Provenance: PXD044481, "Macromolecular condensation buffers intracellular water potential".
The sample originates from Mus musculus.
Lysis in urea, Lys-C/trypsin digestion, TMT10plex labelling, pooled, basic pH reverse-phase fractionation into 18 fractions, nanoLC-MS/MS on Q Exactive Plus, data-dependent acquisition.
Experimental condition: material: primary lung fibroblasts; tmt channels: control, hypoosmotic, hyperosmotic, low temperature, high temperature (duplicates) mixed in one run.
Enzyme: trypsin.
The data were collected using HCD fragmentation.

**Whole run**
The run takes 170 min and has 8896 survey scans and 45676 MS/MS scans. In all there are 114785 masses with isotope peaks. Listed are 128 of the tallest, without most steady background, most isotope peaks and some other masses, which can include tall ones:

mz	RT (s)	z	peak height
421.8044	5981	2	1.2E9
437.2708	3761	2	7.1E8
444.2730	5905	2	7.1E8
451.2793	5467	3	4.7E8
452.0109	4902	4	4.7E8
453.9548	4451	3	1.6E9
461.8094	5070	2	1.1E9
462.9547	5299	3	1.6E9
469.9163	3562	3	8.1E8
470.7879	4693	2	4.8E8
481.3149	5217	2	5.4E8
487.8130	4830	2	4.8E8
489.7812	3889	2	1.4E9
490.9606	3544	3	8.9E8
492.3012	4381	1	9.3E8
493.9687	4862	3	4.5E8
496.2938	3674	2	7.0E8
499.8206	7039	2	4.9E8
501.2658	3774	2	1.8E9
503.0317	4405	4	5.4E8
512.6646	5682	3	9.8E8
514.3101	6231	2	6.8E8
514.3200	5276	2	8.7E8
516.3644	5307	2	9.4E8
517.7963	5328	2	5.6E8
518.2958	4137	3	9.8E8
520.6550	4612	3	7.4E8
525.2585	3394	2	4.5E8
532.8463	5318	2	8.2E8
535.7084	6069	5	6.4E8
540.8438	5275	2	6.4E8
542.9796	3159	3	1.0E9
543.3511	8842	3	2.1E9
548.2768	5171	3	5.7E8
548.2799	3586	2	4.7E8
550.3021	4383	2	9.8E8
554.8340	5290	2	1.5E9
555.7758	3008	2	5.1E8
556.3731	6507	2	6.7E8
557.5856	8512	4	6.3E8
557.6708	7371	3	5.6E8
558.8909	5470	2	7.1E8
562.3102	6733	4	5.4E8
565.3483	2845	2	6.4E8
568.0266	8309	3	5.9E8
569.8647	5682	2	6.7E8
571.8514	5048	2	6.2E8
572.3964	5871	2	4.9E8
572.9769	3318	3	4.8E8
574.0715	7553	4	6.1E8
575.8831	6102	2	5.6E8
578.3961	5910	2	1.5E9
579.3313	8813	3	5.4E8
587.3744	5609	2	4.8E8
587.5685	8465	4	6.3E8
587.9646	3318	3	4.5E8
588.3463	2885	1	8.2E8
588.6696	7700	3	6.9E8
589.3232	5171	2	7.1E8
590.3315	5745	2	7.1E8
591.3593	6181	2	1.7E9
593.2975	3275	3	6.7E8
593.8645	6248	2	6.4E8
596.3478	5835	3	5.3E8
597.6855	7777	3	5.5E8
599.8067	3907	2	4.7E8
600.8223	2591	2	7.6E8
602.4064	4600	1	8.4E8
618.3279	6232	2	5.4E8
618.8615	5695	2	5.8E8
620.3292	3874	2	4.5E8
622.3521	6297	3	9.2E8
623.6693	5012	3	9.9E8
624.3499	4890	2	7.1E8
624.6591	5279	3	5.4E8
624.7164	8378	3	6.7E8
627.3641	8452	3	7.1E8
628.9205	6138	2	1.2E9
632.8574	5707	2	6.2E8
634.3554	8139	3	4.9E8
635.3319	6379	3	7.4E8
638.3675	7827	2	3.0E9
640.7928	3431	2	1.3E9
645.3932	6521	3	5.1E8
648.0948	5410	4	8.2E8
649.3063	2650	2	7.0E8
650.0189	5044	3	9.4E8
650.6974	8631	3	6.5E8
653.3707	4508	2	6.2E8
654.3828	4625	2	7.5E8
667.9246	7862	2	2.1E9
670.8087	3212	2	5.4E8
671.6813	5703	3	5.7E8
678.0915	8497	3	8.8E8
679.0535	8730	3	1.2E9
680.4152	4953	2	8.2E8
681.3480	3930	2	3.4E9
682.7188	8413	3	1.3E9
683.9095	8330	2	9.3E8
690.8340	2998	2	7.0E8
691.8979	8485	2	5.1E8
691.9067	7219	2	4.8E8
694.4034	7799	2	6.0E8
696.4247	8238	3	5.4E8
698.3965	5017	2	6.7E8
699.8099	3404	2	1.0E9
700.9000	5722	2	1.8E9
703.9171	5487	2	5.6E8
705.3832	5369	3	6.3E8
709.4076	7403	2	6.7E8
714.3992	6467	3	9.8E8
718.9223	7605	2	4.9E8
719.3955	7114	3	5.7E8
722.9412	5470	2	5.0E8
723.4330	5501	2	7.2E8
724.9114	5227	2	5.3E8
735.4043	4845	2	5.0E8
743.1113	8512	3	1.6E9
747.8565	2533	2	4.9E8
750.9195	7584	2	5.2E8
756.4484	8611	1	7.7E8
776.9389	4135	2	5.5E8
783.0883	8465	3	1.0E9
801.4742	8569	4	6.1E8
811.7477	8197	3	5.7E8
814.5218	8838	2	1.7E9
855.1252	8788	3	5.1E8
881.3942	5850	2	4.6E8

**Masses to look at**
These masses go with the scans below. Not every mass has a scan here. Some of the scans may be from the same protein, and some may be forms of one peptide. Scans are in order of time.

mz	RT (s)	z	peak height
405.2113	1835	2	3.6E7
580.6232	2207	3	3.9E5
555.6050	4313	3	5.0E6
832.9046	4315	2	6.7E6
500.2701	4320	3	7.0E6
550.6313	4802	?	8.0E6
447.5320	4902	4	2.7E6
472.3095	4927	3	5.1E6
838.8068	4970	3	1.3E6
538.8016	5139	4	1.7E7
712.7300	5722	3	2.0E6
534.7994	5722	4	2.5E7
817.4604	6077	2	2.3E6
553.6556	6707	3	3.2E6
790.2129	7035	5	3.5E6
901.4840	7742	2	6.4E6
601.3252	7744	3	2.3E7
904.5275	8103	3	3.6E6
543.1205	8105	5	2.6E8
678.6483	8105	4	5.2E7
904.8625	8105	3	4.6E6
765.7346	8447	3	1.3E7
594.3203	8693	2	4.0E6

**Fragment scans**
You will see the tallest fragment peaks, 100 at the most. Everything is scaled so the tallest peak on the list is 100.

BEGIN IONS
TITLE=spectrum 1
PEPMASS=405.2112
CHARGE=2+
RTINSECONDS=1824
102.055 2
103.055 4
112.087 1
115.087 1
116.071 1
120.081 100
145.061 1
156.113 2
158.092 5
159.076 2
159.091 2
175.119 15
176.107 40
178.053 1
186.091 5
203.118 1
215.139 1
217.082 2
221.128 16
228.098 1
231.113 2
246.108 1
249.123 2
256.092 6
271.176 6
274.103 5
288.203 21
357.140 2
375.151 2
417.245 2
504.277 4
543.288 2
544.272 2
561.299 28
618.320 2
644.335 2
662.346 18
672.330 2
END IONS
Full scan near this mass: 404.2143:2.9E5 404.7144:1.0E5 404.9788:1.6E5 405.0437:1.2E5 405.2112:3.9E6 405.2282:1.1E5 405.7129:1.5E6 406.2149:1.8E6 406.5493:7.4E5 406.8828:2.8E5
Candidate: (+42.01)-SLSSAFR
Assignment confidence: possible, 60%
Other possibilities: none of these (possible, 40%)
From: Advillin (Avil, O88398), if the peptide is right
Identified fragments: y(1)+ = 175.119, y(1)-NH3+ = 158.092, a(1)+ = 102.055, a(2)+ = 215.139, int(SSA-H2O) = 228.098, int(SSA) = 246.108, R-NH3 immonium = 112.087, F immonium = 120.081

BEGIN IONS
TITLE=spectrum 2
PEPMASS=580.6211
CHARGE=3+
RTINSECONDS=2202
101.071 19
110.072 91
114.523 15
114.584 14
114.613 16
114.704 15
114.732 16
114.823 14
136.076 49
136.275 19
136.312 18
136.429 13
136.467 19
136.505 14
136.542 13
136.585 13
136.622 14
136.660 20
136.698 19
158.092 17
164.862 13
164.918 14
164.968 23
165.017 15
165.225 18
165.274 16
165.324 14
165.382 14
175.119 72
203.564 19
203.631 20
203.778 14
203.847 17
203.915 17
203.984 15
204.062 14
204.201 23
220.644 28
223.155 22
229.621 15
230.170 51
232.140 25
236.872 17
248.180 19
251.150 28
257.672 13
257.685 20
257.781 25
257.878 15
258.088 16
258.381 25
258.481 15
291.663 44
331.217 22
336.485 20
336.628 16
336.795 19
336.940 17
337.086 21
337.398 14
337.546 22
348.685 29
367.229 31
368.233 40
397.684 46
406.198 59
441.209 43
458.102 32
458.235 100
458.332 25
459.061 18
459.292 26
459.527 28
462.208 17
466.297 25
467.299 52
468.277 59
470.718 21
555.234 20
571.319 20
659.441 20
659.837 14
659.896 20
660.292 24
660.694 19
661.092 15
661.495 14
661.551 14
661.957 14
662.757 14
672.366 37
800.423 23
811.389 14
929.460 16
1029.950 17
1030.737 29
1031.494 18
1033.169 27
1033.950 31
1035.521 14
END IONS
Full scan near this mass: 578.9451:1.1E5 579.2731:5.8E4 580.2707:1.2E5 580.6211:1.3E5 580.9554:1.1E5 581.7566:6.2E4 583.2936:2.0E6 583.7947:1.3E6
Candidate: (+229.16)-THNNDEQTLPGER
Assignment confidence: confident, 99%
Other possibilities: -
From: Condensin-2 complex subunit D3 (Ncapd3, Q6ZQK0)
Identified fragments: y(1)+ = 175.119, y(4)+ = 458.235, y(4)++ = 229.621, y(5)+ = 571.319, y(6)+ = 672.366, y(7)+ = 800.423, y(8)+ = 929.460, b(1)+ = 331.217, b(2)+ = 468.277, b(3)++ = 291.663, b(4)++ = 348.685, b(5)+ = 811.389, b(5)++ = 406.198, b(6)++ = 470.718, y(1)-NH3+ = 158.092, y(4)-NH3+ = 441.209, b(5)-NH3++ = 397.684, b(6)-NH3++ = 462.208, Q immonium = 101.071, H immonium = 110.072, tag ion = 230.170

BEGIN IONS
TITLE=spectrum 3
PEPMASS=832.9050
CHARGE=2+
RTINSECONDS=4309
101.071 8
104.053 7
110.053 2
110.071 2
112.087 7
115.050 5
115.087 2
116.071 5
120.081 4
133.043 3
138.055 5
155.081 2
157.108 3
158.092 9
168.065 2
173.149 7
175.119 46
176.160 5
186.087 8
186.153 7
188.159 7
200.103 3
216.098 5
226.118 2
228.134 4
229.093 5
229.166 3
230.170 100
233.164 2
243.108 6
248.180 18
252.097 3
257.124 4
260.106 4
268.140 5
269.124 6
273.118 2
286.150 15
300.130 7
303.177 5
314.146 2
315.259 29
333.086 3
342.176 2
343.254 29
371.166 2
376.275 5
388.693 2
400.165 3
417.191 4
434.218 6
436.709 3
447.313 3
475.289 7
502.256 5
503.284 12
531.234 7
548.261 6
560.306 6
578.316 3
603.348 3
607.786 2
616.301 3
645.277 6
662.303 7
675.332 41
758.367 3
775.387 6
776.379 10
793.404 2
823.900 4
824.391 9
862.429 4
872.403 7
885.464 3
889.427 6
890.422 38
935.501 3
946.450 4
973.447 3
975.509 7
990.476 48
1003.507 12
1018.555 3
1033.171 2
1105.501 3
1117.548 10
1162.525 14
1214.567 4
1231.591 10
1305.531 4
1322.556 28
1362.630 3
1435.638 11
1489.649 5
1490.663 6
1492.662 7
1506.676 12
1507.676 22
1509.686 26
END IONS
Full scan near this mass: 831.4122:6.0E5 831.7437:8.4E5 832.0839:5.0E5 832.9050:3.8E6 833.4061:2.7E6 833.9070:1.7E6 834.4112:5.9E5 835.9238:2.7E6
Candidate: (+229.16)-LC(+57.02)GDTNLNNMQR
Assignment confidence: confident, 99%
Other possibilities: -
From: Importin-5 (Ipo5, Q8BKC5)
Identified fragments: y(1)+ = 175.119, y(2)+ = 303.177, y(3)+ = 434.218, y(4)+ = 548.261, y(5)+ = 662.303, y(6)+ = 775.387, y(7)+ = 889.427, y(8)+ = 990.476, y(9)+ = 1105.501, y(10)+ = 1162.525, y(11)+ = 1322.556, b(1)+ = 343.254, b(2)+ = 503.284, b(3)+ = 560.306, b(4)+ = 675.332, b(5)+ = 776.379, b(6)+ = 890.422, b(7)+ = 1003.507, b(8)+ = 1117.548, b(9)+ = 1231.591, b(10)+ = 1362.630, y(1)-H2O+ = 157.108, y(1)-NH3+ = 158.092, y(2)-NH3+ = 286.150, y(3)-NH3+ = 417.191, y(4)-NH3+ = 531.234, y(5)-NH3+ = 645.277, y(7)-NH3++ = 436.709, y(8)-NH3+ = 973.447, y(11)-NH3+ = 1305.531, b(5)-H2O+ = 758.367, b(9)-NH3+ = 1214.567, a(1)+ = 315.259, a(2)+ = 475.289, a(6)+ = 862.429, a(7)+ = 975.509, precursor-H2O++ = 823.900, precursor-NH3++ = 824.391, int(TN) = 216.098, int(NL) = 228.134, int(NN) = 229.093, int(MQ) = 260.106, int(C(+57.02)GD) = 333.086, int(NLN) = 342.176, Q immonium = 101.071, M immonium = 104.053, R-NH3 immonium = 112.087, C(cam) immonium = 133.043, tag ion = 230.170

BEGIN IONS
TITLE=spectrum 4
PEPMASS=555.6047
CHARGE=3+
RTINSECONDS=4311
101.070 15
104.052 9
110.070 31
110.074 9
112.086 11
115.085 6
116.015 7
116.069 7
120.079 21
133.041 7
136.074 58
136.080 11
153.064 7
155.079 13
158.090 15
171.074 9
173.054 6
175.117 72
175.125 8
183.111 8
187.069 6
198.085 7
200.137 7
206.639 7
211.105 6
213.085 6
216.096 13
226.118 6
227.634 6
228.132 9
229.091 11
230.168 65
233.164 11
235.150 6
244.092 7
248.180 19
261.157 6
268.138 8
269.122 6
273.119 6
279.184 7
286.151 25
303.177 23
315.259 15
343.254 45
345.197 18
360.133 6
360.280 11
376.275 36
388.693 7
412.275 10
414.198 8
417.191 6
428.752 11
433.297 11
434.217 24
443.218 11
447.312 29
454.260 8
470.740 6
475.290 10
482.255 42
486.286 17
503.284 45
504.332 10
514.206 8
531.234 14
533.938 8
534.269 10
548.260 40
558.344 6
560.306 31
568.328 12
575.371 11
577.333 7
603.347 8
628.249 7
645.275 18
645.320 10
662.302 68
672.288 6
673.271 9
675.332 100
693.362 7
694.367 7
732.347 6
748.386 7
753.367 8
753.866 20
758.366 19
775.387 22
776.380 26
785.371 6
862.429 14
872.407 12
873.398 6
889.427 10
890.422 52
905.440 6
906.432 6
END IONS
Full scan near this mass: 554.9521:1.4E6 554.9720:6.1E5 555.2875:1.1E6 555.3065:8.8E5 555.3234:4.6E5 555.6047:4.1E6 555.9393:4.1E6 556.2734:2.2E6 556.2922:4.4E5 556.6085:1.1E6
The same neutral mass as scan 3, in a different charge state and at about the same time. Recurring here: scan 3's b(6)+, y(1)+, y(2)+, y(3)+, y(4)+, y(5)+, y(6)+ and y(7)+.
Candidate: (+229.16)-LC(+57.02)GDTNLNNMQR
Assignment confidence: confident, 99%
Other possibilities: -
From: Importin-5 (Ipo5, Q8BKC5)
Identified fragments: y(1)+ = 175.117, y(2)+ = 303.177, y(3)+ = 434.217, y(4)+ = 548.260, y(5)+ = 662.302, y(6)+ = 775.387, y(7)+ = 889.427, b(1)+ = 343.254, b(2)+ = 503.284, b(3)+ = 560.306, b(4)+ = 675.332, b(5)+ = 776.380, b(6)+ = 890.422, y(1)-NH3+ = 158.090, y(2)-NH3+ = 286.151, y(3)-NH3+ = 417.191, y(4)-NH3+ = 531.234, y(5)-NH3+ = 645.275, b(5)-H2O+ = 758.366, b(6)-H2O+ = 872.407, b(6)-NH3+ = 873.398, a(1)+ = 315.259, a(2)+ = 475.290, a(5)+ = 748.386, a(6)+ = 862.429, int(GD) = 173.054, int(TN-H2O) = 198.085, int(NL-CO) = 200.137, int(TN) = 216.096, int(NL) = 228.132, int(NN) = 229.091, int(NNM) = 360.133, Q immonium = 101.070, M immonium = 104.052, R-NH3 immonium = 112.086, C(cam) immonium = 133.041, tag ion = 230.168

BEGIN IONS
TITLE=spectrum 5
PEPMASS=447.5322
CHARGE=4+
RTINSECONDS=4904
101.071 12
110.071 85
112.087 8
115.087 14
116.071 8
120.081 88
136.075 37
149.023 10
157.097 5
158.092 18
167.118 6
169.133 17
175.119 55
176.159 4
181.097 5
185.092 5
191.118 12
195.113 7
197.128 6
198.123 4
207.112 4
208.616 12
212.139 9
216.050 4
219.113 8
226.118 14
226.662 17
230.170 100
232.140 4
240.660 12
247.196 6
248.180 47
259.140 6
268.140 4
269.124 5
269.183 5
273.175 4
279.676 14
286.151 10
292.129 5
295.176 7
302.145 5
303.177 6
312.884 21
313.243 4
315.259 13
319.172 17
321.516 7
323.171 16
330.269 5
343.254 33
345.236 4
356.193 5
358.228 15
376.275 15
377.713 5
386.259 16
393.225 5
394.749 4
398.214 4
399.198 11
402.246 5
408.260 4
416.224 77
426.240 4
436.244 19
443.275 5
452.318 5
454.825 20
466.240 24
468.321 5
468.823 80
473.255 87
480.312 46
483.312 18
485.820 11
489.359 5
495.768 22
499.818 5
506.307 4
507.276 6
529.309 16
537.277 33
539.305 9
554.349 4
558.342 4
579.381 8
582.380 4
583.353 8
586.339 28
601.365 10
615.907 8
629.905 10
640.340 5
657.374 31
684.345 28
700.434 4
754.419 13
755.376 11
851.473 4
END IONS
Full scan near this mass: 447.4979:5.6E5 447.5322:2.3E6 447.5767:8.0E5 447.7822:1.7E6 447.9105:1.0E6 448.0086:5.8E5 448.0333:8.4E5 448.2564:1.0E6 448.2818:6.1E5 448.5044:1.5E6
Candidate: (+229.16)-IHVK(+229.16)PPQLPSGR
Assignment confidence: confident, 99%
Other possibilities: -
From: Epoxide hydrolase 1 (Ephx1, Q9D379)
Identified fragments: y(1)+ = 175.119, y(2)+ = 232.140, y(3)+ = 319.172, y(4)+ = 416.224, y(4)++ = 208.616, y(5)+ = 529.309, y(7)+ = 754.419, y(7)++ = 377.713, y(8)+ = 851.473, y(8)++ = 426.240, b(1)+ = 343.254, b(2)+ = 480.312, b(2)++ = 240.660, b(3)+ = 579.381, b(4)++ = 468.823, b(4)+++ = 312.884, b(5)+++ = 345.236, b(7)++ = 629.905, y(1)-NH3+ = 158.092, y(3)-NH3+ = 302.145, y(4)-H2O+ = 398.214, y(4)-NH3+ = 399.198, y(6)-NH3+ = 640.340, a(1)+ = 315.259, a(2)+ = 452.318, precursor-NH3++++ = 443.275, int(PPQ) = 323.171, Q immonium = 101.071, H immonium = 110.071, R-NH3 immonium = 112.087, tag ion = 230.170

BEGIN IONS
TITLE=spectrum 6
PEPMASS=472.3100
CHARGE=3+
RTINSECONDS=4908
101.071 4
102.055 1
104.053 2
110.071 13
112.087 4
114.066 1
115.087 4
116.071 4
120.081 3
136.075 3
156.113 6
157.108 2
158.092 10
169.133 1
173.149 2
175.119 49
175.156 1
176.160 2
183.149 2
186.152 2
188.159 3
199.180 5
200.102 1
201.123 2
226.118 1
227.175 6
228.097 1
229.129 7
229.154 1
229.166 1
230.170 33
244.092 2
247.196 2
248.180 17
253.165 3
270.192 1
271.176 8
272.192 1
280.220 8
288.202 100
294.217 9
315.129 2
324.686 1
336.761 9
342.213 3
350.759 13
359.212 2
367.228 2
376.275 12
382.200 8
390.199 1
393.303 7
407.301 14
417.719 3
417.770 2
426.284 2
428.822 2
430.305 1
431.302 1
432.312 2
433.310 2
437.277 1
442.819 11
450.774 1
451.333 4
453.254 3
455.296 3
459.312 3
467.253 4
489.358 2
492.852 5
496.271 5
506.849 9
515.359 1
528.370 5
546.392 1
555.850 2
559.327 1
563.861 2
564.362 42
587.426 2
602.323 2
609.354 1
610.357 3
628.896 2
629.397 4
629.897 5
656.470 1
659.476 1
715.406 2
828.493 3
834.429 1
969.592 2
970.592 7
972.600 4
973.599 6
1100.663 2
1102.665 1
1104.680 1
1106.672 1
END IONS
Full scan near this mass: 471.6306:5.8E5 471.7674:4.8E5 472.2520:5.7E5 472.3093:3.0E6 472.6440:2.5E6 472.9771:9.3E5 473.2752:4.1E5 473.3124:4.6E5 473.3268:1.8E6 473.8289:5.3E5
Candidate: (+229.16)-K(+229.16)LLAQDIR
Assignment confidence: confident, 99%
Other possibilities: -
From: Epoxide hydrolase 1 (Ephx1, Q9D379)
Identified fragments: y(1)+ = 175.119, y(2)+ = 288.202, y(5)+ = 602.323, y(6)+ = 715.406, y(7)+ = 828.493, b(1)+ = 587.426, b(1)++ = 294.217, b(2)++ = 350.759, b(3)++ = 407.301, b(4)++ = 442.819, b(5)++ = 506.849, b(6)++ = 564.362, y(1)-H2O+ = 157.108, y(1)-NH3+ = 158.092, y(2)-H2O+ = 270.192, y(2)-NH3+ = 271.176, b(6)-NH3++ = 555.850, int(LL-CO) = 199.180, int(AQ) = 200.102, int(LL) = 227.175, int(QD) = 244.092, int(AQD) = 315.129, Q immonium = 101.071, R-NH3 immonium = 112.087, tag ion = 230.170

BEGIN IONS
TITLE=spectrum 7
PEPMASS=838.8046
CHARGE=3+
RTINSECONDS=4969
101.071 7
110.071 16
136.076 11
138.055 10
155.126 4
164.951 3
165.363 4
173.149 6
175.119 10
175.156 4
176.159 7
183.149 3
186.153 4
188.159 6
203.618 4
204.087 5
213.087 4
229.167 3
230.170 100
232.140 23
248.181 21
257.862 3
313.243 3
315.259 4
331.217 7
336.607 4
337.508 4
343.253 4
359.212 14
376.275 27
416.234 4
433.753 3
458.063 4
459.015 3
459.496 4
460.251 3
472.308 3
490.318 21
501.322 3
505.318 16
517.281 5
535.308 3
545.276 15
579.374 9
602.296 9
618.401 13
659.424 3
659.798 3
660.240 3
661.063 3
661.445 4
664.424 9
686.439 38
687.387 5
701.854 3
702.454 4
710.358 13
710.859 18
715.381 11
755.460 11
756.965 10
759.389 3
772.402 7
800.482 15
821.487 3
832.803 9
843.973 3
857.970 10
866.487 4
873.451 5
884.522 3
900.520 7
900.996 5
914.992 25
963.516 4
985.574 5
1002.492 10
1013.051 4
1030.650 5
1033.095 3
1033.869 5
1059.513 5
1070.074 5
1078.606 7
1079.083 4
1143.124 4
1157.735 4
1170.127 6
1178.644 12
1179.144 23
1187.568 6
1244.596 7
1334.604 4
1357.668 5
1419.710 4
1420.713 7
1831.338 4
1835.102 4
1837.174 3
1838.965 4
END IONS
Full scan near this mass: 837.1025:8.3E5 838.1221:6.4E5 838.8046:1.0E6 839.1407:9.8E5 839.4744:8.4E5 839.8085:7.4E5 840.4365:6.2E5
Candidate: (+229.16)-EGEGLGTEGQGIK(+229.16)NPVNK(+229.16)
Assignment confidence: confident, 99%
Other possibilities: -
From: SURP and G-patch domain-containing protein 1 (Sugp1, Q8CH02)
Identified fragments: y(1)+ = 376.275, y(2)+ = 490.318, y(4)+ = 686.439, y(5)+ = 800.482, y(6)+ = 1157.735, y(6)++ = 579.374, y(8)++ = 664.424, y(10)++ = 756.965, y(11)++ = 821.487, y(13)++ = 900.520, y(15)++ = 985.574, y(17)++ = 1078.606, b(1)+ = 359.212, b(2)+ = 416.234, b(3)+ = 545.276, b(4)+ = 602.296, b(5)+ = 715.381, b(6)+ = 772.402, b(7)+ = 873.451, b(8)+ = 1002.492, b(9)+ = 1059.513, b(10)+ = 1187.568, b(11)+ = 1244.596, b(12)+ = 1357.668, b(13)++ = 857.970, b(14)++ = 914.992, b(15)++ = 963.516, b(16)++ = 1013.051, b(17)++ = 1070.074, y(2)-H2O+ = 472.308, a(1)+ = 331.217, a(3)+ = 517.281, a(5)+ = 687.387, precursor-H2O+++ = 832.803, Q immonium = 101.071, tag ion = 230.170

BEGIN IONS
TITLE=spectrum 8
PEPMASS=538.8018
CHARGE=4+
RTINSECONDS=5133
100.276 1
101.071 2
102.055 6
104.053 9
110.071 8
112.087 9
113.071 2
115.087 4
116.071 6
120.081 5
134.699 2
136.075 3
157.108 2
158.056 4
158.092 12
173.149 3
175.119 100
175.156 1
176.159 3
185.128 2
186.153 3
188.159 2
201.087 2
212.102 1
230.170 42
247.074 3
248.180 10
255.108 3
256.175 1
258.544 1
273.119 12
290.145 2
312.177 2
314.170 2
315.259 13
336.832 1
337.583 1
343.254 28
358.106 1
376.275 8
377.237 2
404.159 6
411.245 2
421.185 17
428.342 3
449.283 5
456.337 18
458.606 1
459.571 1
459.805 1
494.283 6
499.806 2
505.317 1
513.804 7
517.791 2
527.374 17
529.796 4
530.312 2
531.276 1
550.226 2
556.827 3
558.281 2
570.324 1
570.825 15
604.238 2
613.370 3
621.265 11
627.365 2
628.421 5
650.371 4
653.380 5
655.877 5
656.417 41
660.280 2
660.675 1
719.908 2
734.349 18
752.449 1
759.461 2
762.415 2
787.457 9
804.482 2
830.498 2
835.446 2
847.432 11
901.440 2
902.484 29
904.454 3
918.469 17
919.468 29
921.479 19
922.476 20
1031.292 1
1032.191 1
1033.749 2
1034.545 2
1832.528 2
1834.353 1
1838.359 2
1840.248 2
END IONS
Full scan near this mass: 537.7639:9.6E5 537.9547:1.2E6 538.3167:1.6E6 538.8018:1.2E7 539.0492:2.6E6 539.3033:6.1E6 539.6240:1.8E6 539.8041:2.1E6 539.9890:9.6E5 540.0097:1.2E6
Candidate: (+229.16)-FYK(+229.16)ENLGQGVM(+15.99)VHR
Assignment confidence: probable, 90%
Other possibilities: -
From: Epoxide hydrolase 1 (Ephx1, Q9D379)
Identified fragments: y(1)+ = 175.119, y(2)+ = 312.177, y(3)+ = 411.245, y(4)+ = 558.281, b(1)+ = 377.237, b(3)++ = 449.283, b(4)++ = 513.804, b(5)++ = 570.825, b(6)++ = 627.365, b(7)++ = 655.877, b(8)++ = 719.908, y(1)-H2O+ = 157.108, y(1)-NH3+ = 158.092, y(4)-CH4SO+ = 494.283, y(6)-CH4SO+ = 650.371, y(8)-CH4SO+ = 835.446, Q immonium = 101.071, E immonium = 102.055, M immonium = 104.053, H immonium = 110.071, R-NH3 immonium = 112.087, F immonium = 120.081, Y immonium = 136.075, tag ion = 230.170

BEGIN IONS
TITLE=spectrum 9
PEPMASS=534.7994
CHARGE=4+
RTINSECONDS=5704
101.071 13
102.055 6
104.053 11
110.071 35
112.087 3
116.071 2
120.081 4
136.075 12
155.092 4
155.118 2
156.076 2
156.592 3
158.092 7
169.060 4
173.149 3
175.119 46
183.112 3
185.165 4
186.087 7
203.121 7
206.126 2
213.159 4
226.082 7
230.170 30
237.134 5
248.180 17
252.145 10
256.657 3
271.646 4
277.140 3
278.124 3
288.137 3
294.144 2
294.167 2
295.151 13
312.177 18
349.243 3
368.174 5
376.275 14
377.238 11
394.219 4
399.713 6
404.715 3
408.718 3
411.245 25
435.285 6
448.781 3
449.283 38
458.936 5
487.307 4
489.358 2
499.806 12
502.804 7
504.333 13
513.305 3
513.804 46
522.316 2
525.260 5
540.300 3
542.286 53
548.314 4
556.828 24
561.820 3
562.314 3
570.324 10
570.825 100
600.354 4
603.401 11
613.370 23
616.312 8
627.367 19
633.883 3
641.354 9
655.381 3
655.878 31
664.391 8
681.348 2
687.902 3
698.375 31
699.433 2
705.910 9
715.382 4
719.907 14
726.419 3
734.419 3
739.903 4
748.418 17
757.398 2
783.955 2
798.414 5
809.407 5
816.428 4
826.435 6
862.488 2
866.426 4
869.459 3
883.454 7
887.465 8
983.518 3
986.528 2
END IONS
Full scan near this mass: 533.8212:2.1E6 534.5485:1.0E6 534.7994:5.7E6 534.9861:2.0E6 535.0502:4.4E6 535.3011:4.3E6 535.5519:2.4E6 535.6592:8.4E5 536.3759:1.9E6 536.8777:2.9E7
Relative to scan 8, this peptide measures about 16.01 Da lighter. Shared peaks include scan 8's b(4)++, b(5)++, b(6)++, b(7)++, b(8)++, y(1)+, y(2)+ and y(3)+.
Candidate: (+229.16)-FYK(+229.16)ENLGQGVMVHR
Assignment confidence: confident, 99%
Other possibilities: -
From: Epoxide hydrolase 1 (Ephx1, Q9D379)
Identified fragments: y(1)+ = 175.119, y(2)+ = 312.177, y(2)++ = 156.592, y(3)+ = 411.245, y(3)++ = 206.126, y(4)+ = 542.286, y(4)++ = 271.646, y(5)+ = 641.354, y(6)+ = 698.375, y(7)+ = 826.435, y(8)+ = 883.454, b(1)+ = 377.238, b(2)+ = 540.300, b(3)++ = 449.283, b(4)++ = 513.804, b(5)++ = 570.825, b(6)++ = 627.367, b(7)++ = 655.878, b(8)++ = 719.907, b(9)++ = 748.418, y(1)-NH3+ = 158.092, y(2)-H2O+ = 294.167, y(2)-NH3+ = 295.151, y(3)-NH3+ = 394.219, y(4)-NH3+ = 525.260, y(6)-NH3+ = 681.348, y(7)-NH3+ = 809.407, y(8)-NH3+ = 866.426, b(5)-H2O++ = 561.820, b(5)-NH3++ = 562.314, b(9)-NH3++ = 739.903, a(1)+ = 349.243, int(GQ) = 186.087, int(VH) = 237.134, int(GVM) = 288.137, int(MVH) = 368.174, int(K(+229.16)E) = 487.307, Q immonium = 101.071, E immonium = 102.055, M immonium = 104.053, H immonium = 110.071, R-NH3 immonium = 112.087, F immonium = 120.081, Y immonium = 136.075, tag ion = 230.170

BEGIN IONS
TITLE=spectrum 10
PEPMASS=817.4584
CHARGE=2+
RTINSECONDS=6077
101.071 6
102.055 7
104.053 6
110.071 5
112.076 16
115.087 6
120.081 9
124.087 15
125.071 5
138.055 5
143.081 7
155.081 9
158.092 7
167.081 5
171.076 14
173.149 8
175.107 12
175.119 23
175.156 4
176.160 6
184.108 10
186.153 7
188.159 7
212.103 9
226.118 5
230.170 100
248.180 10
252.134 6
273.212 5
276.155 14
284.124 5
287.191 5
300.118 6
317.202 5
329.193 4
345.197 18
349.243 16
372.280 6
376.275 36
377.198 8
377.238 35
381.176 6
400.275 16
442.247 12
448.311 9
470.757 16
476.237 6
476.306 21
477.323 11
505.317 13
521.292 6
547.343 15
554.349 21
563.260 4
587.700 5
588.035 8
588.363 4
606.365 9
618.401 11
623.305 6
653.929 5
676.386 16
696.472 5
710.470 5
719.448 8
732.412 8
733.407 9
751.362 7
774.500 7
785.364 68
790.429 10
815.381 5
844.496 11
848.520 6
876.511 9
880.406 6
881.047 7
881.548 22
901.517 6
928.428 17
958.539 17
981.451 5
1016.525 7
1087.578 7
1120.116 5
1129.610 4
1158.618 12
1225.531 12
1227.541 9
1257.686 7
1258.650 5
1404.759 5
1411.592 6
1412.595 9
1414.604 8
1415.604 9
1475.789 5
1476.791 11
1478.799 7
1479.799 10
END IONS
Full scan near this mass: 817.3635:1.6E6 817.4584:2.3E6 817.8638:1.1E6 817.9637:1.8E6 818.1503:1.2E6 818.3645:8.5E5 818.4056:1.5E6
Candidate: (+229.16)-FVAEGGPELEK(+229.16)
Assignment confidence: probable, 90%
Other possibilities: -
From: SURP and G-patch domain-containing protein 1 (Sugp1, Q8CH02)
Identified fragments: y(1)+ = 376.275, y(2)+ = 505.317, y(3)+ = 618.401, y(5)+ = 844.496, y(6)+ = 901.517, y(7)+ = 958.539, y(8)+ = 1087.578, y(9)+ = 1158.618, y(10)+ = 1257.686, b(1)+ = 377.238, b(2)+ = 476.306, b(3)+ = 547.343, b(4)+ = 676.386, b(5)+ = 733.407, b(6)+ = 790.429, b(8)+ = 1016.525, b(9)+ = 1129.610, b(10)+ = 1258.650, a(1)+ = 349.243, a(2)+ = 448.311, int(GGP) = 212.103, int(GPE) = 284.124, E immonium = 102.055, F immonium = 120.081, tag ion = 230.170

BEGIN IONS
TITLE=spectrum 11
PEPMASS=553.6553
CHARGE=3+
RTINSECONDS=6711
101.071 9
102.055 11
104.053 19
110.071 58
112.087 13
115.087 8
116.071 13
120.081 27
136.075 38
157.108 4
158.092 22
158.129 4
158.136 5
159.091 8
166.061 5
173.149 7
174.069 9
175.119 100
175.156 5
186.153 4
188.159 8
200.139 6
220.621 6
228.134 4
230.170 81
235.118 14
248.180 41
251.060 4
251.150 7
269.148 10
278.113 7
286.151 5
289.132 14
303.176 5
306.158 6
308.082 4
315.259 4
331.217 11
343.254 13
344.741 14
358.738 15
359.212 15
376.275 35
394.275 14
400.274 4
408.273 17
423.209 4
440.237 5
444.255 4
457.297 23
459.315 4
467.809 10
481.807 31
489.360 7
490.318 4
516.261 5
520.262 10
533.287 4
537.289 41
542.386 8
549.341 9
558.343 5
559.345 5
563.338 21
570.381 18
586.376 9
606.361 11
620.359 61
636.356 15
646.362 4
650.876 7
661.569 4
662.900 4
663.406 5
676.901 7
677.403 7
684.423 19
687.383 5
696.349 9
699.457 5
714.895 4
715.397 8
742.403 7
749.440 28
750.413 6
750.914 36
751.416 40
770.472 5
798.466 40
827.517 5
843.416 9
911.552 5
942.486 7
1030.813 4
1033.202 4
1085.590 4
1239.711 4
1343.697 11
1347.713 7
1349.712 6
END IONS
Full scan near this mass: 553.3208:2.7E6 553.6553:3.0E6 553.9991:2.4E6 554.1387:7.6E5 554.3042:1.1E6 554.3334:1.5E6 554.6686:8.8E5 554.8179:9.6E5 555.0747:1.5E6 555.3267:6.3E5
Candidate: (+229.16)-EK(+229.16)VFYNIMR at M+1
Assignment confidence: confident, 99%
Other possibilities: -
From: Epoxide hydrolase 1 (Ephx1, Q9D379)
Identified fragments: y(1)+ = 175.119, y(2)+ = 306.158, y(4)+ = 533.287, y(5)+ = 696.349, y(6)+ = 843.416, y(7)+ = 942.486, b(1)+ = 359.212, b(2)++ = 358.738, b(3)++ = 408.273, b(4)++ = 481.807, b(5)++ = 563.338, b(6)+ = 1239.711, b(6)++ = 620.359, b(7)++ = 676.901, y(1)-H2O+ = 157.108, y(1)-NH3+ = 158.092, y(2)-NH3+ = 289.132, y(4)-NH3+ = 516.261, a(1)+ = 331.217, E immonium = 102.055, M immonium = 104.053, R-NH3 immonium = 112.087, F immonium = 120.081, Y immonium = 136.075, tag ion = 230.170, b(7)++ isotope = 677.403

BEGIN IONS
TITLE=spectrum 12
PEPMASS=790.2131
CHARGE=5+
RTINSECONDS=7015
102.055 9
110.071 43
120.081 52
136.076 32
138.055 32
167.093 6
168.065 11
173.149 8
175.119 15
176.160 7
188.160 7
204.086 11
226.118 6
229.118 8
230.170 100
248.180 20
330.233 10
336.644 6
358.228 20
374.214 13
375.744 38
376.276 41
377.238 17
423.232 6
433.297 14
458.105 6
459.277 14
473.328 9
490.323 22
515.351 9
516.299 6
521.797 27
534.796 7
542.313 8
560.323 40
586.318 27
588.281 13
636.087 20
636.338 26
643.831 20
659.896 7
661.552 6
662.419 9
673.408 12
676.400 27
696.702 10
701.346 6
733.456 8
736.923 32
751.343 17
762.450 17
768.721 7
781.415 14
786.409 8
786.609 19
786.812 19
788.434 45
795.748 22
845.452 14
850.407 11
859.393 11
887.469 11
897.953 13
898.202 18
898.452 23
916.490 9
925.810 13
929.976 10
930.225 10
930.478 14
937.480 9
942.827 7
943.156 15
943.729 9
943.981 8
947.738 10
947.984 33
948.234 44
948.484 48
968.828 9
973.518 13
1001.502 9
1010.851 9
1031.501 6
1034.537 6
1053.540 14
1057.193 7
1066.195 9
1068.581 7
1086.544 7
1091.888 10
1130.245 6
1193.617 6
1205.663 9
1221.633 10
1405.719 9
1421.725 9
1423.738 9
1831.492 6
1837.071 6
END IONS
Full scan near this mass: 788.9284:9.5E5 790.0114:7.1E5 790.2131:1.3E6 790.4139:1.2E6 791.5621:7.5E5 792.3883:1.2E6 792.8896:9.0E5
Candidate: (+229.16)-GATTIDGAGFGIDRPAELSK(+229.16)EDDEYEAFRK(+229.16) at M+1
Assignment confidence: confident, 99%
Other possibilities: -
From: SURP and G-patch domain-containing protein 1 (Sugp1, Q8CH02)
Identified fragments: y(1)+ = 376.276, y(4)++ = 375.744, y(6)++ = 521.797, y(7)++ = 586.318, y(8)++ = 643.831, y(9)++ = 701.346, y(13)+++ = 696.702, y(16)+++ = 795.748, y(20)+++ = 942.827, y(22)+++ = 1010.851, y(23)+++ = 1034.537, y(24)+++ = 1053.540, y(25)+++ = 1091.888, b(2)+ = 358.228, b(3)+ = 459.277, b(4)+ = 560.323, b(5)+ = 673.408, b(6)+ = 788.434, b(7)+ = 845.452, b(8)+ = 916.490, b(9)+ = 973.518, b(13)+ = 1405.719, b(14)++ = 781.415, b(17)++ = 929.976, b(22)+++ = 887.469, b(23)+++ = 925.810, b(24)+++ = 968.828, b(26)+++ = 1066.195, y(2)-NH3+ = 515.351, y(3)-NH3+ = 662.419, y(4)-NH3+ = 733.456, b(4)-H2O+ = 542.313, a(2)+ = 330.233, precursor-H2O^5 = 786.409, precursor-NH3^5 = 786.609, E immonium = 102.055, F immonium = 120.081, Y immonium = 136.076, tag ion = 230.170, precursor-NH3^5 isotope = 786.812, b(17)++ isotope = 930.478, y(20)+++ isotope = 943.156

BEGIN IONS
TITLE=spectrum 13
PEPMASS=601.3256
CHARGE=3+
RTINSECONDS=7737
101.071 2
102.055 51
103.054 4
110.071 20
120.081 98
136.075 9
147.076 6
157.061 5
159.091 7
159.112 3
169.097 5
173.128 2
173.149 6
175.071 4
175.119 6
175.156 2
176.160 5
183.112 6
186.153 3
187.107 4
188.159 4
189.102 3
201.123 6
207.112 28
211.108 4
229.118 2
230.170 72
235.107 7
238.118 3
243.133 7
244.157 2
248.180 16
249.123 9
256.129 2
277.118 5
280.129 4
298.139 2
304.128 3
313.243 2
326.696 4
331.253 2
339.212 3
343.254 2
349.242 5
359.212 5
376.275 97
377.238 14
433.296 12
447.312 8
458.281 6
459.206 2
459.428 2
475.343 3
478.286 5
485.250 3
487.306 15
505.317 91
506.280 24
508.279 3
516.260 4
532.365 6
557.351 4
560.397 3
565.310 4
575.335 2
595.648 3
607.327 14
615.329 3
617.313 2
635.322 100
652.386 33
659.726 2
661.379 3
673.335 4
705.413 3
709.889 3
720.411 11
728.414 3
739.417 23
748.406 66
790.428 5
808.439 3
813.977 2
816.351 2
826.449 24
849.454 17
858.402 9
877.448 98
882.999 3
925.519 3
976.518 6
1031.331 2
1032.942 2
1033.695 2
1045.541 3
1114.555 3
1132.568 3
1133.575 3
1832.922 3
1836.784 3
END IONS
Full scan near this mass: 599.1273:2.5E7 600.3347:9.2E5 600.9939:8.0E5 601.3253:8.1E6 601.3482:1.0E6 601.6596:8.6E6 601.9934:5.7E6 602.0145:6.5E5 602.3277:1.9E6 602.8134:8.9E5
Candidate: (+229.16)-FEELEVSSFEK(+229.16)
Assignment confidence: confident, 99%
Other possibilities: -
From: 3-ketodihydrosphingosine reductase (Kdsr, Q6GV12)
Identified fragments: y(1)+ = 376.275, y(2)+ = 505.317, y(3)+ = 652.386, y(3)++ = 326.696, y(4)+ = 739.417, y(5)+ = 826.449, y(6)+ = 925.519, b(1)+ = 377.238, b(2)+ = 506.280, b(3)+ = 635.322, b(4)+ = 748.406, b(5)+ = 877.448, b(6)+ = 976.518, y(2)-H2O+ = 487.306, y(2)-H2O++ = 244.157, y(5)-H2O+ = 808.439, b(3)-H2O+ = 617.313, b(7)-H2O+ = 1045.541, b(8)-H2O+ = 1132.568, a(1)+ = 349.242, a(2)+ = 478.286, a(3)+ = 607.327, a(4)+ = 720.411, a(5)+ = 849.454, precursor-NH3+++ = 595.648, int(SS-CO) = 147.076, int(SS-H2O) = 157.061, int(VS-CO) = 159.112, int(VS-H2O) = 169.097, int(SS) = 175.071, int(VS) = 187.107, int(EV-CO) = 201.123, int(SF-CO) = 207.112, int(EV-H2O) = 211.108, int(EV) = 229.118, int(SF) = 235.107, int(EL) = 243.133, int(FE-CO) = 249.123, int(FE) = 277.118, E immonium = 102.055, F immonium = 120.081, tag ion = 230.170, b(8)-H2O+ isotope = 1133.575

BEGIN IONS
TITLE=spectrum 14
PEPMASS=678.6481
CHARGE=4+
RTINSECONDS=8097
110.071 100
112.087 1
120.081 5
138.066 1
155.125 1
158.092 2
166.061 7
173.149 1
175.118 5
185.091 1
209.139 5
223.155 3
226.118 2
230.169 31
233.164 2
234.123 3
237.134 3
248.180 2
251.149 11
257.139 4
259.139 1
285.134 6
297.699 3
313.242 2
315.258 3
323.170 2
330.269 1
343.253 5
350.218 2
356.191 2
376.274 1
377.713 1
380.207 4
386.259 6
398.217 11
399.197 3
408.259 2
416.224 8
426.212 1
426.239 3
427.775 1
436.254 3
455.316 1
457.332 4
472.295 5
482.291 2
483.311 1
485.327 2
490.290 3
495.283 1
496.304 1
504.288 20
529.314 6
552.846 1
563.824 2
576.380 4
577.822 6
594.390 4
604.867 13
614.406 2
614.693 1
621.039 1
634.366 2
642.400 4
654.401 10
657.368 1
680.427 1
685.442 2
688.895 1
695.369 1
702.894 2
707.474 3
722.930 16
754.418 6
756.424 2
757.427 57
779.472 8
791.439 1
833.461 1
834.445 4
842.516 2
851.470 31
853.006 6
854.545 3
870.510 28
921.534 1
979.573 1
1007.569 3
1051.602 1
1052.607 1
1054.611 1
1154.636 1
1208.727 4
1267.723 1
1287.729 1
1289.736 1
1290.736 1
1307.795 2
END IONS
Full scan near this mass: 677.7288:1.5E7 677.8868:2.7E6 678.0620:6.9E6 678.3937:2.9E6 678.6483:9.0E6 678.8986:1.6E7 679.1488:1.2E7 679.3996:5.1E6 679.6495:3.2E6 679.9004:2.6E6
Against scan 5, this peptide measures about 924.46 Da heavier. Shared peaks include that scan's b(1)+, y(1)+, y(4)+, y(7)+, y(7)++, y(8)+ and y(8)++. Shifted by that mass, divided by the ion's charge: scan 5's b(2)++ to 702.894 (b(10)++ here), b(4)+++ to 621.039 (b(12)+++ here).
Candidate: (+229.16)-IEGLDIHFIHVK(+229.16)PPQLPSGR
Assignment confidence: confident, 99%
Other possibilities: -
From: Epoxide hydrolase 1 (Ephx1, Q9D379)
Identified fragments: y(1)+ = 175.118, y(4)+ = 416.224, y(6)+ = 657.368, y(7)+ = 754.418, y(7)++ = 377.713, y(8)+ = 851.470, y(8)++ = 426.239, y(9)+ = 1208.727, y(9)++ = 604.867, y(10)+ = 1307.795, y(10)++ = 654.401, y(11)++ = 722.930, y(11)+++ = 482.291, y(12)++ = 779.472, y(13)++ = 853.006, y(14)++ = 921.534, y(14)+++ = 614.693, b(1)+ = 343.253, b(2)+ = 472.295, b(3)+ = 529.314, b(4)+ = 642.400, b(5)+ = 757.427, b(6)+ = 870.510, b(7)+ = 1007.569, b(7)++ = 504.288, b(8)+ = 1154.636, b(8)++ = 577.822, b(9)+ = 1267.723, b(9)++ = 634.366, b(10)++ = 702.894, b(12)+++ = 621.039, b(13)++ = 979.573, y(1)-NH3+ = 158.092, y(4)-H2O+ = 398.217, y(4)-NH3+ = 399.197, y(8)-H2O+ = 833.461, y(8)-NH3+ = 834.445, b(7)-H2O++ = 495.283, a(1)+ = 315.258, a(4)+ = 614.406, a(6)+ = 842.516, int(PS) = 185.091, int(HV-CO) = 209.139, int(IH-CO) = 223.155, int(PQ) = 226.118, int(HV) = 237.134, int(IH) = 251.149, int(HF-CO) = 257.139, int(HF) = 285.134, int(PPQ) = 323.170, int(IHV) = 350.218, int(PPQL) = 436.254, int(K(+229.16)P) = 455.316, int(VK(+229.16)) = 457.332, int(HVK(+229.16)) = 594.390, int(K(+229.16)PPQ) = 680.427, int(IHVK(+229.16)) = 707.474, H immonium = 110.071, R-NH3 immonium = 112.087, F immonium = 120.081, tag ion = 230.169

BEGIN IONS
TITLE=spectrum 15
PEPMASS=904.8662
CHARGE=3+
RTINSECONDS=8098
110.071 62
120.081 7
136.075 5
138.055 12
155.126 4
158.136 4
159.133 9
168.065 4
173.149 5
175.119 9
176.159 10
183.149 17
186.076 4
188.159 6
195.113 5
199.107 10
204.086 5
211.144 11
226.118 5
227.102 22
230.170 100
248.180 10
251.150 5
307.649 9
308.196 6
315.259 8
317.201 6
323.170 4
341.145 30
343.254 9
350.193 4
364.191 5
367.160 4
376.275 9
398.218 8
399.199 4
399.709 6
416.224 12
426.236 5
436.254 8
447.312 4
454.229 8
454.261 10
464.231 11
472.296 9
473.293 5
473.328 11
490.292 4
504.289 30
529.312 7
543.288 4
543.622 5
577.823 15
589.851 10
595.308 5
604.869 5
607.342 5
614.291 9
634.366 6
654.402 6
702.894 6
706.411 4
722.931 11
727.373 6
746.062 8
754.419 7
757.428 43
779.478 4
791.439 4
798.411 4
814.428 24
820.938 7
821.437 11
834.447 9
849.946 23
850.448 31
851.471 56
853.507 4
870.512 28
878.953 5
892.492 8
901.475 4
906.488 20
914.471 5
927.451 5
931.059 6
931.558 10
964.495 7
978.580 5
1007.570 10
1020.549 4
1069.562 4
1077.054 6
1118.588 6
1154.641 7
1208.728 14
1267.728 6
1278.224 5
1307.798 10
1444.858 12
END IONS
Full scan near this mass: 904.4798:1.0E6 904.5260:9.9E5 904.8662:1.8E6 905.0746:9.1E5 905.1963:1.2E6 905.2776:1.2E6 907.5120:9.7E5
Candidate: (+229.16)-IEGLDIHFIHVK(+229.16)PPQLPSGR at M+1
Assignment confidence: confident, 99%
Other possibilities: -
From: Epoxide hydrolase 1 (Ephx1, Q9D379)
Identified fragments: y(1)+ = 175.119, y(4)+ = 416.224, y(7)+ = 754.419, y(8)+ = 851.471, y(8)++ = 426.236, y(9)+ = 1208.728, y(9)++ = 604.869, y(10)+ = 1307.798, y(10)++ = 654.402, y(11)+ = 1444.858, y(11)++ = 722.931, y(12)++ = 779.478, b(1)+ = 343.254, b(2)+ = 472.296, b(3)+ = 529.312, b(5)+ = 757.428, b(6)+ = 870.512, b(7)+ = 1007.570, b(7)++ = 504.289, b(8)+ = 1154.641, b(8)++ = 577.823, b(9)+ = 1267.728, b(9)++ = 634.366, b(10)++ = 702.894, b(12)++ = 931.059, y(4)-H2O+ = 398.218, y(4)-NH3+ = 399.199, y(8)-NH3+ = 834.447, a(1)+ = 315.259, int(PPQ) = 323.170, int(PPQL) = 436.254, H immonium = 110.071, F immonium = 120.081, tag ion = 230.170, b(12)++ isotope = 931.558

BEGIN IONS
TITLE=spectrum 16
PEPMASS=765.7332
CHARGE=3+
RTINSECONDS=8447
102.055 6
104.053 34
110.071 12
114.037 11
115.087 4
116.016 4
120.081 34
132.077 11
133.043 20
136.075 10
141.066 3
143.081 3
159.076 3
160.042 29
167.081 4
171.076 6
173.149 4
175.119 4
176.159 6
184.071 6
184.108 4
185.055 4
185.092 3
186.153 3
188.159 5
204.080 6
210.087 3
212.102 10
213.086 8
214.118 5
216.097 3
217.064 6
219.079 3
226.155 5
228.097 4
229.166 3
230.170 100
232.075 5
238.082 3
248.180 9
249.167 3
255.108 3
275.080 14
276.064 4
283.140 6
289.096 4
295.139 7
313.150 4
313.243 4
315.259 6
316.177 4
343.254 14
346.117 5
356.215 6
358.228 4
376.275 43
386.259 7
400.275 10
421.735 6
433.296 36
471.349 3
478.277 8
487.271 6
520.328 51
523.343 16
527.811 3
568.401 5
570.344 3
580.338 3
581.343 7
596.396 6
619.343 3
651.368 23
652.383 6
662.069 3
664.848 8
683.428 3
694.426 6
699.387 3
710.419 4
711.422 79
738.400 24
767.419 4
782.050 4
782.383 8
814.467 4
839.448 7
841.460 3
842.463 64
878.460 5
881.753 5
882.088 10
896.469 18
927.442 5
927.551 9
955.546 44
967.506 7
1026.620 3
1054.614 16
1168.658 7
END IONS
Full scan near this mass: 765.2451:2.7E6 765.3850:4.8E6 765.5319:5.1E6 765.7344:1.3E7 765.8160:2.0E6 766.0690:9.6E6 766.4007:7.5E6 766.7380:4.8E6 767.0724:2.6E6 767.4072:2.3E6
Candidate: (+229.16)-LGPVDMLVNC(+57.02)AGTSMSGK(+229.16)
Assignment confidence: confident, 99%
Other possibilities: -
From: 3-ketodihydrosphingosine reductase (Kdsr, Q6GV12)
Identified fragments: y(1)+ = 376.275, y(2)+ = 433.296, y(3)+ = 520.328, y(4)+ = 651.368, y(5)+ = 738.400, y(6)+ = 839.448, y(7)+ = 896.469, y(8)+ = 967.506, b(1)+ = 343.254, b(2)+ = 400.275, b(4)+ = 596.396, b(5)+ = 711.422, b(6)+ = 842.463, b(7)+ = 955.546, b(8)+ = 1054.614, b(9)+ = 1168.658, y(7)-H2O+ = 878.460, a(1)+ = 315.259, a(4)+ = 568.401, a(5)+ = 683.428, a(6)+ = 814.467, a(7)+ = 927.551, a(8)+ = 1026.620, int(GT-H2O) = 141.066, int(GT) = 159.076, int(C(+57.02)A-CO) = 204.080, int(VN) = 214.118, int(SM) = 219.079, int(C(+57.02)A) = 232.075, int(NC(+57.02)) = 275.080, int(C(+57.02)AG) = 289.096, int(NC(+57.02)A) = 346.117, M immonium = 104.053, C(cam) immonium = 133.043, tag ion = 230.170

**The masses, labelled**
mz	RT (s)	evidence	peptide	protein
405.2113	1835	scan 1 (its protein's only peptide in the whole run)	(+42.01)-SLSSAFR (uncertain)	Avil, if the peptide is right (rests on one peptide)
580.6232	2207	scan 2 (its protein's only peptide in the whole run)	(+229.16)-THNNDEQTLPGER	Ncapd3 (rests on one peptide)
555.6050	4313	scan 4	(+229.16)-LC(+57.02)GDTNLNNMQR	Ipo5
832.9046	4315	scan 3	(+229.16)-LC(+57.02)GDTNLNNMQR	Ipo5
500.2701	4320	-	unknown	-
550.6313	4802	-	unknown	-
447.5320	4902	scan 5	(+229.16)-IHVK(+229.16)PPQLPSGR	Ephx1
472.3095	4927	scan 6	(+229.16)-K(+229.16)LLAQDIR	Ephx1
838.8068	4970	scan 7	(+229.16)-EGEGLGTEGQGIK(+229.16)NPVNK(+229.16)	Sugp1
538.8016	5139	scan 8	(+229.16)-FYK(+229.16)ENLGQGVM(+15.99)VHR	Ephx1
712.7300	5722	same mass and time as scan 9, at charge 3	(+229.16)-FYK(+229.16)ENLGQGVMVHR	Ephx1
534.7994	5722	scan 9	(+229.16)-FYK(+229.16)ENLGQGVMVHR	Ephx1
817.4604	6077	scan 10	(+229.16)-FVAEGGPELEK(+229.16)	Sugp1
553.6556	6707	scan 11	(+229.16)-EK(+229.16)VFYNIMR at M+1	Ephx1
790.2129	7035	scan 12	(+229.16)-GATTIDGAGFGIDRPAELSK(+229.16)EDDEYEAFRK(+229.16) at M+1	Sugp1
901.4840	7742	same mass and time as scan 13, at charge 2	(+229.16)-FEELEVSSFEK(+229.16)	Kdsr
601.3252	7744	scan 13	(+229.16)-FEELEVSSFEK(+229.16)	Kdsr
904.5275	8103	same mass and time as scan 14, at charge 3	(+229.16)-IEGLDIHFIHVK(+229.16)PPQLPSGR	Ephx1
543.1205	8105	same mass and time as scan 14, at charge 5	(+229.16)-IEGLDIHFIHVK(+229.16)PPQLPSGR	Ephx1
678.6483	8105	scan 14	(+229.16)-IEGLDIHFIHVK(+229.16)PPQLPSGR	Ephx1
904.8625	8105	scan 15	(+229.16)-IEGLDIHFIHVK(+229.16)PPQLPSGR at M+1	Ephx1
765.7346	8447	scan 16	(+229.16)-LGPVDMLVNC(+57.02)AGTSMSGK(+229.16)	Kdsr
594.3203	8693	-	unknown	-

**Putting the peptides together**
- Scans 5, 6, 8, 9, 11, 14 and 15: 5 peptides of Epoxide hydrolase 1 (Ephx1, Q9D379). These scans cover residues 120-139, 287-295, 373-386 and 439-446 of its 455 residues.
- Scans 7, 10 and 12: 3 peptides of SURP and G-patch domain-containing protein 1 (Sugp1, Q8CH02). These scans cover residues 194-204 and 575-622 of its 643 residues.
- Scans 13 and 16: 2 peptides of 3-ketodihydrosphingosine reductase (Kdsr, Q6GV12). These scans cover residues 112-140 of its 332 residues.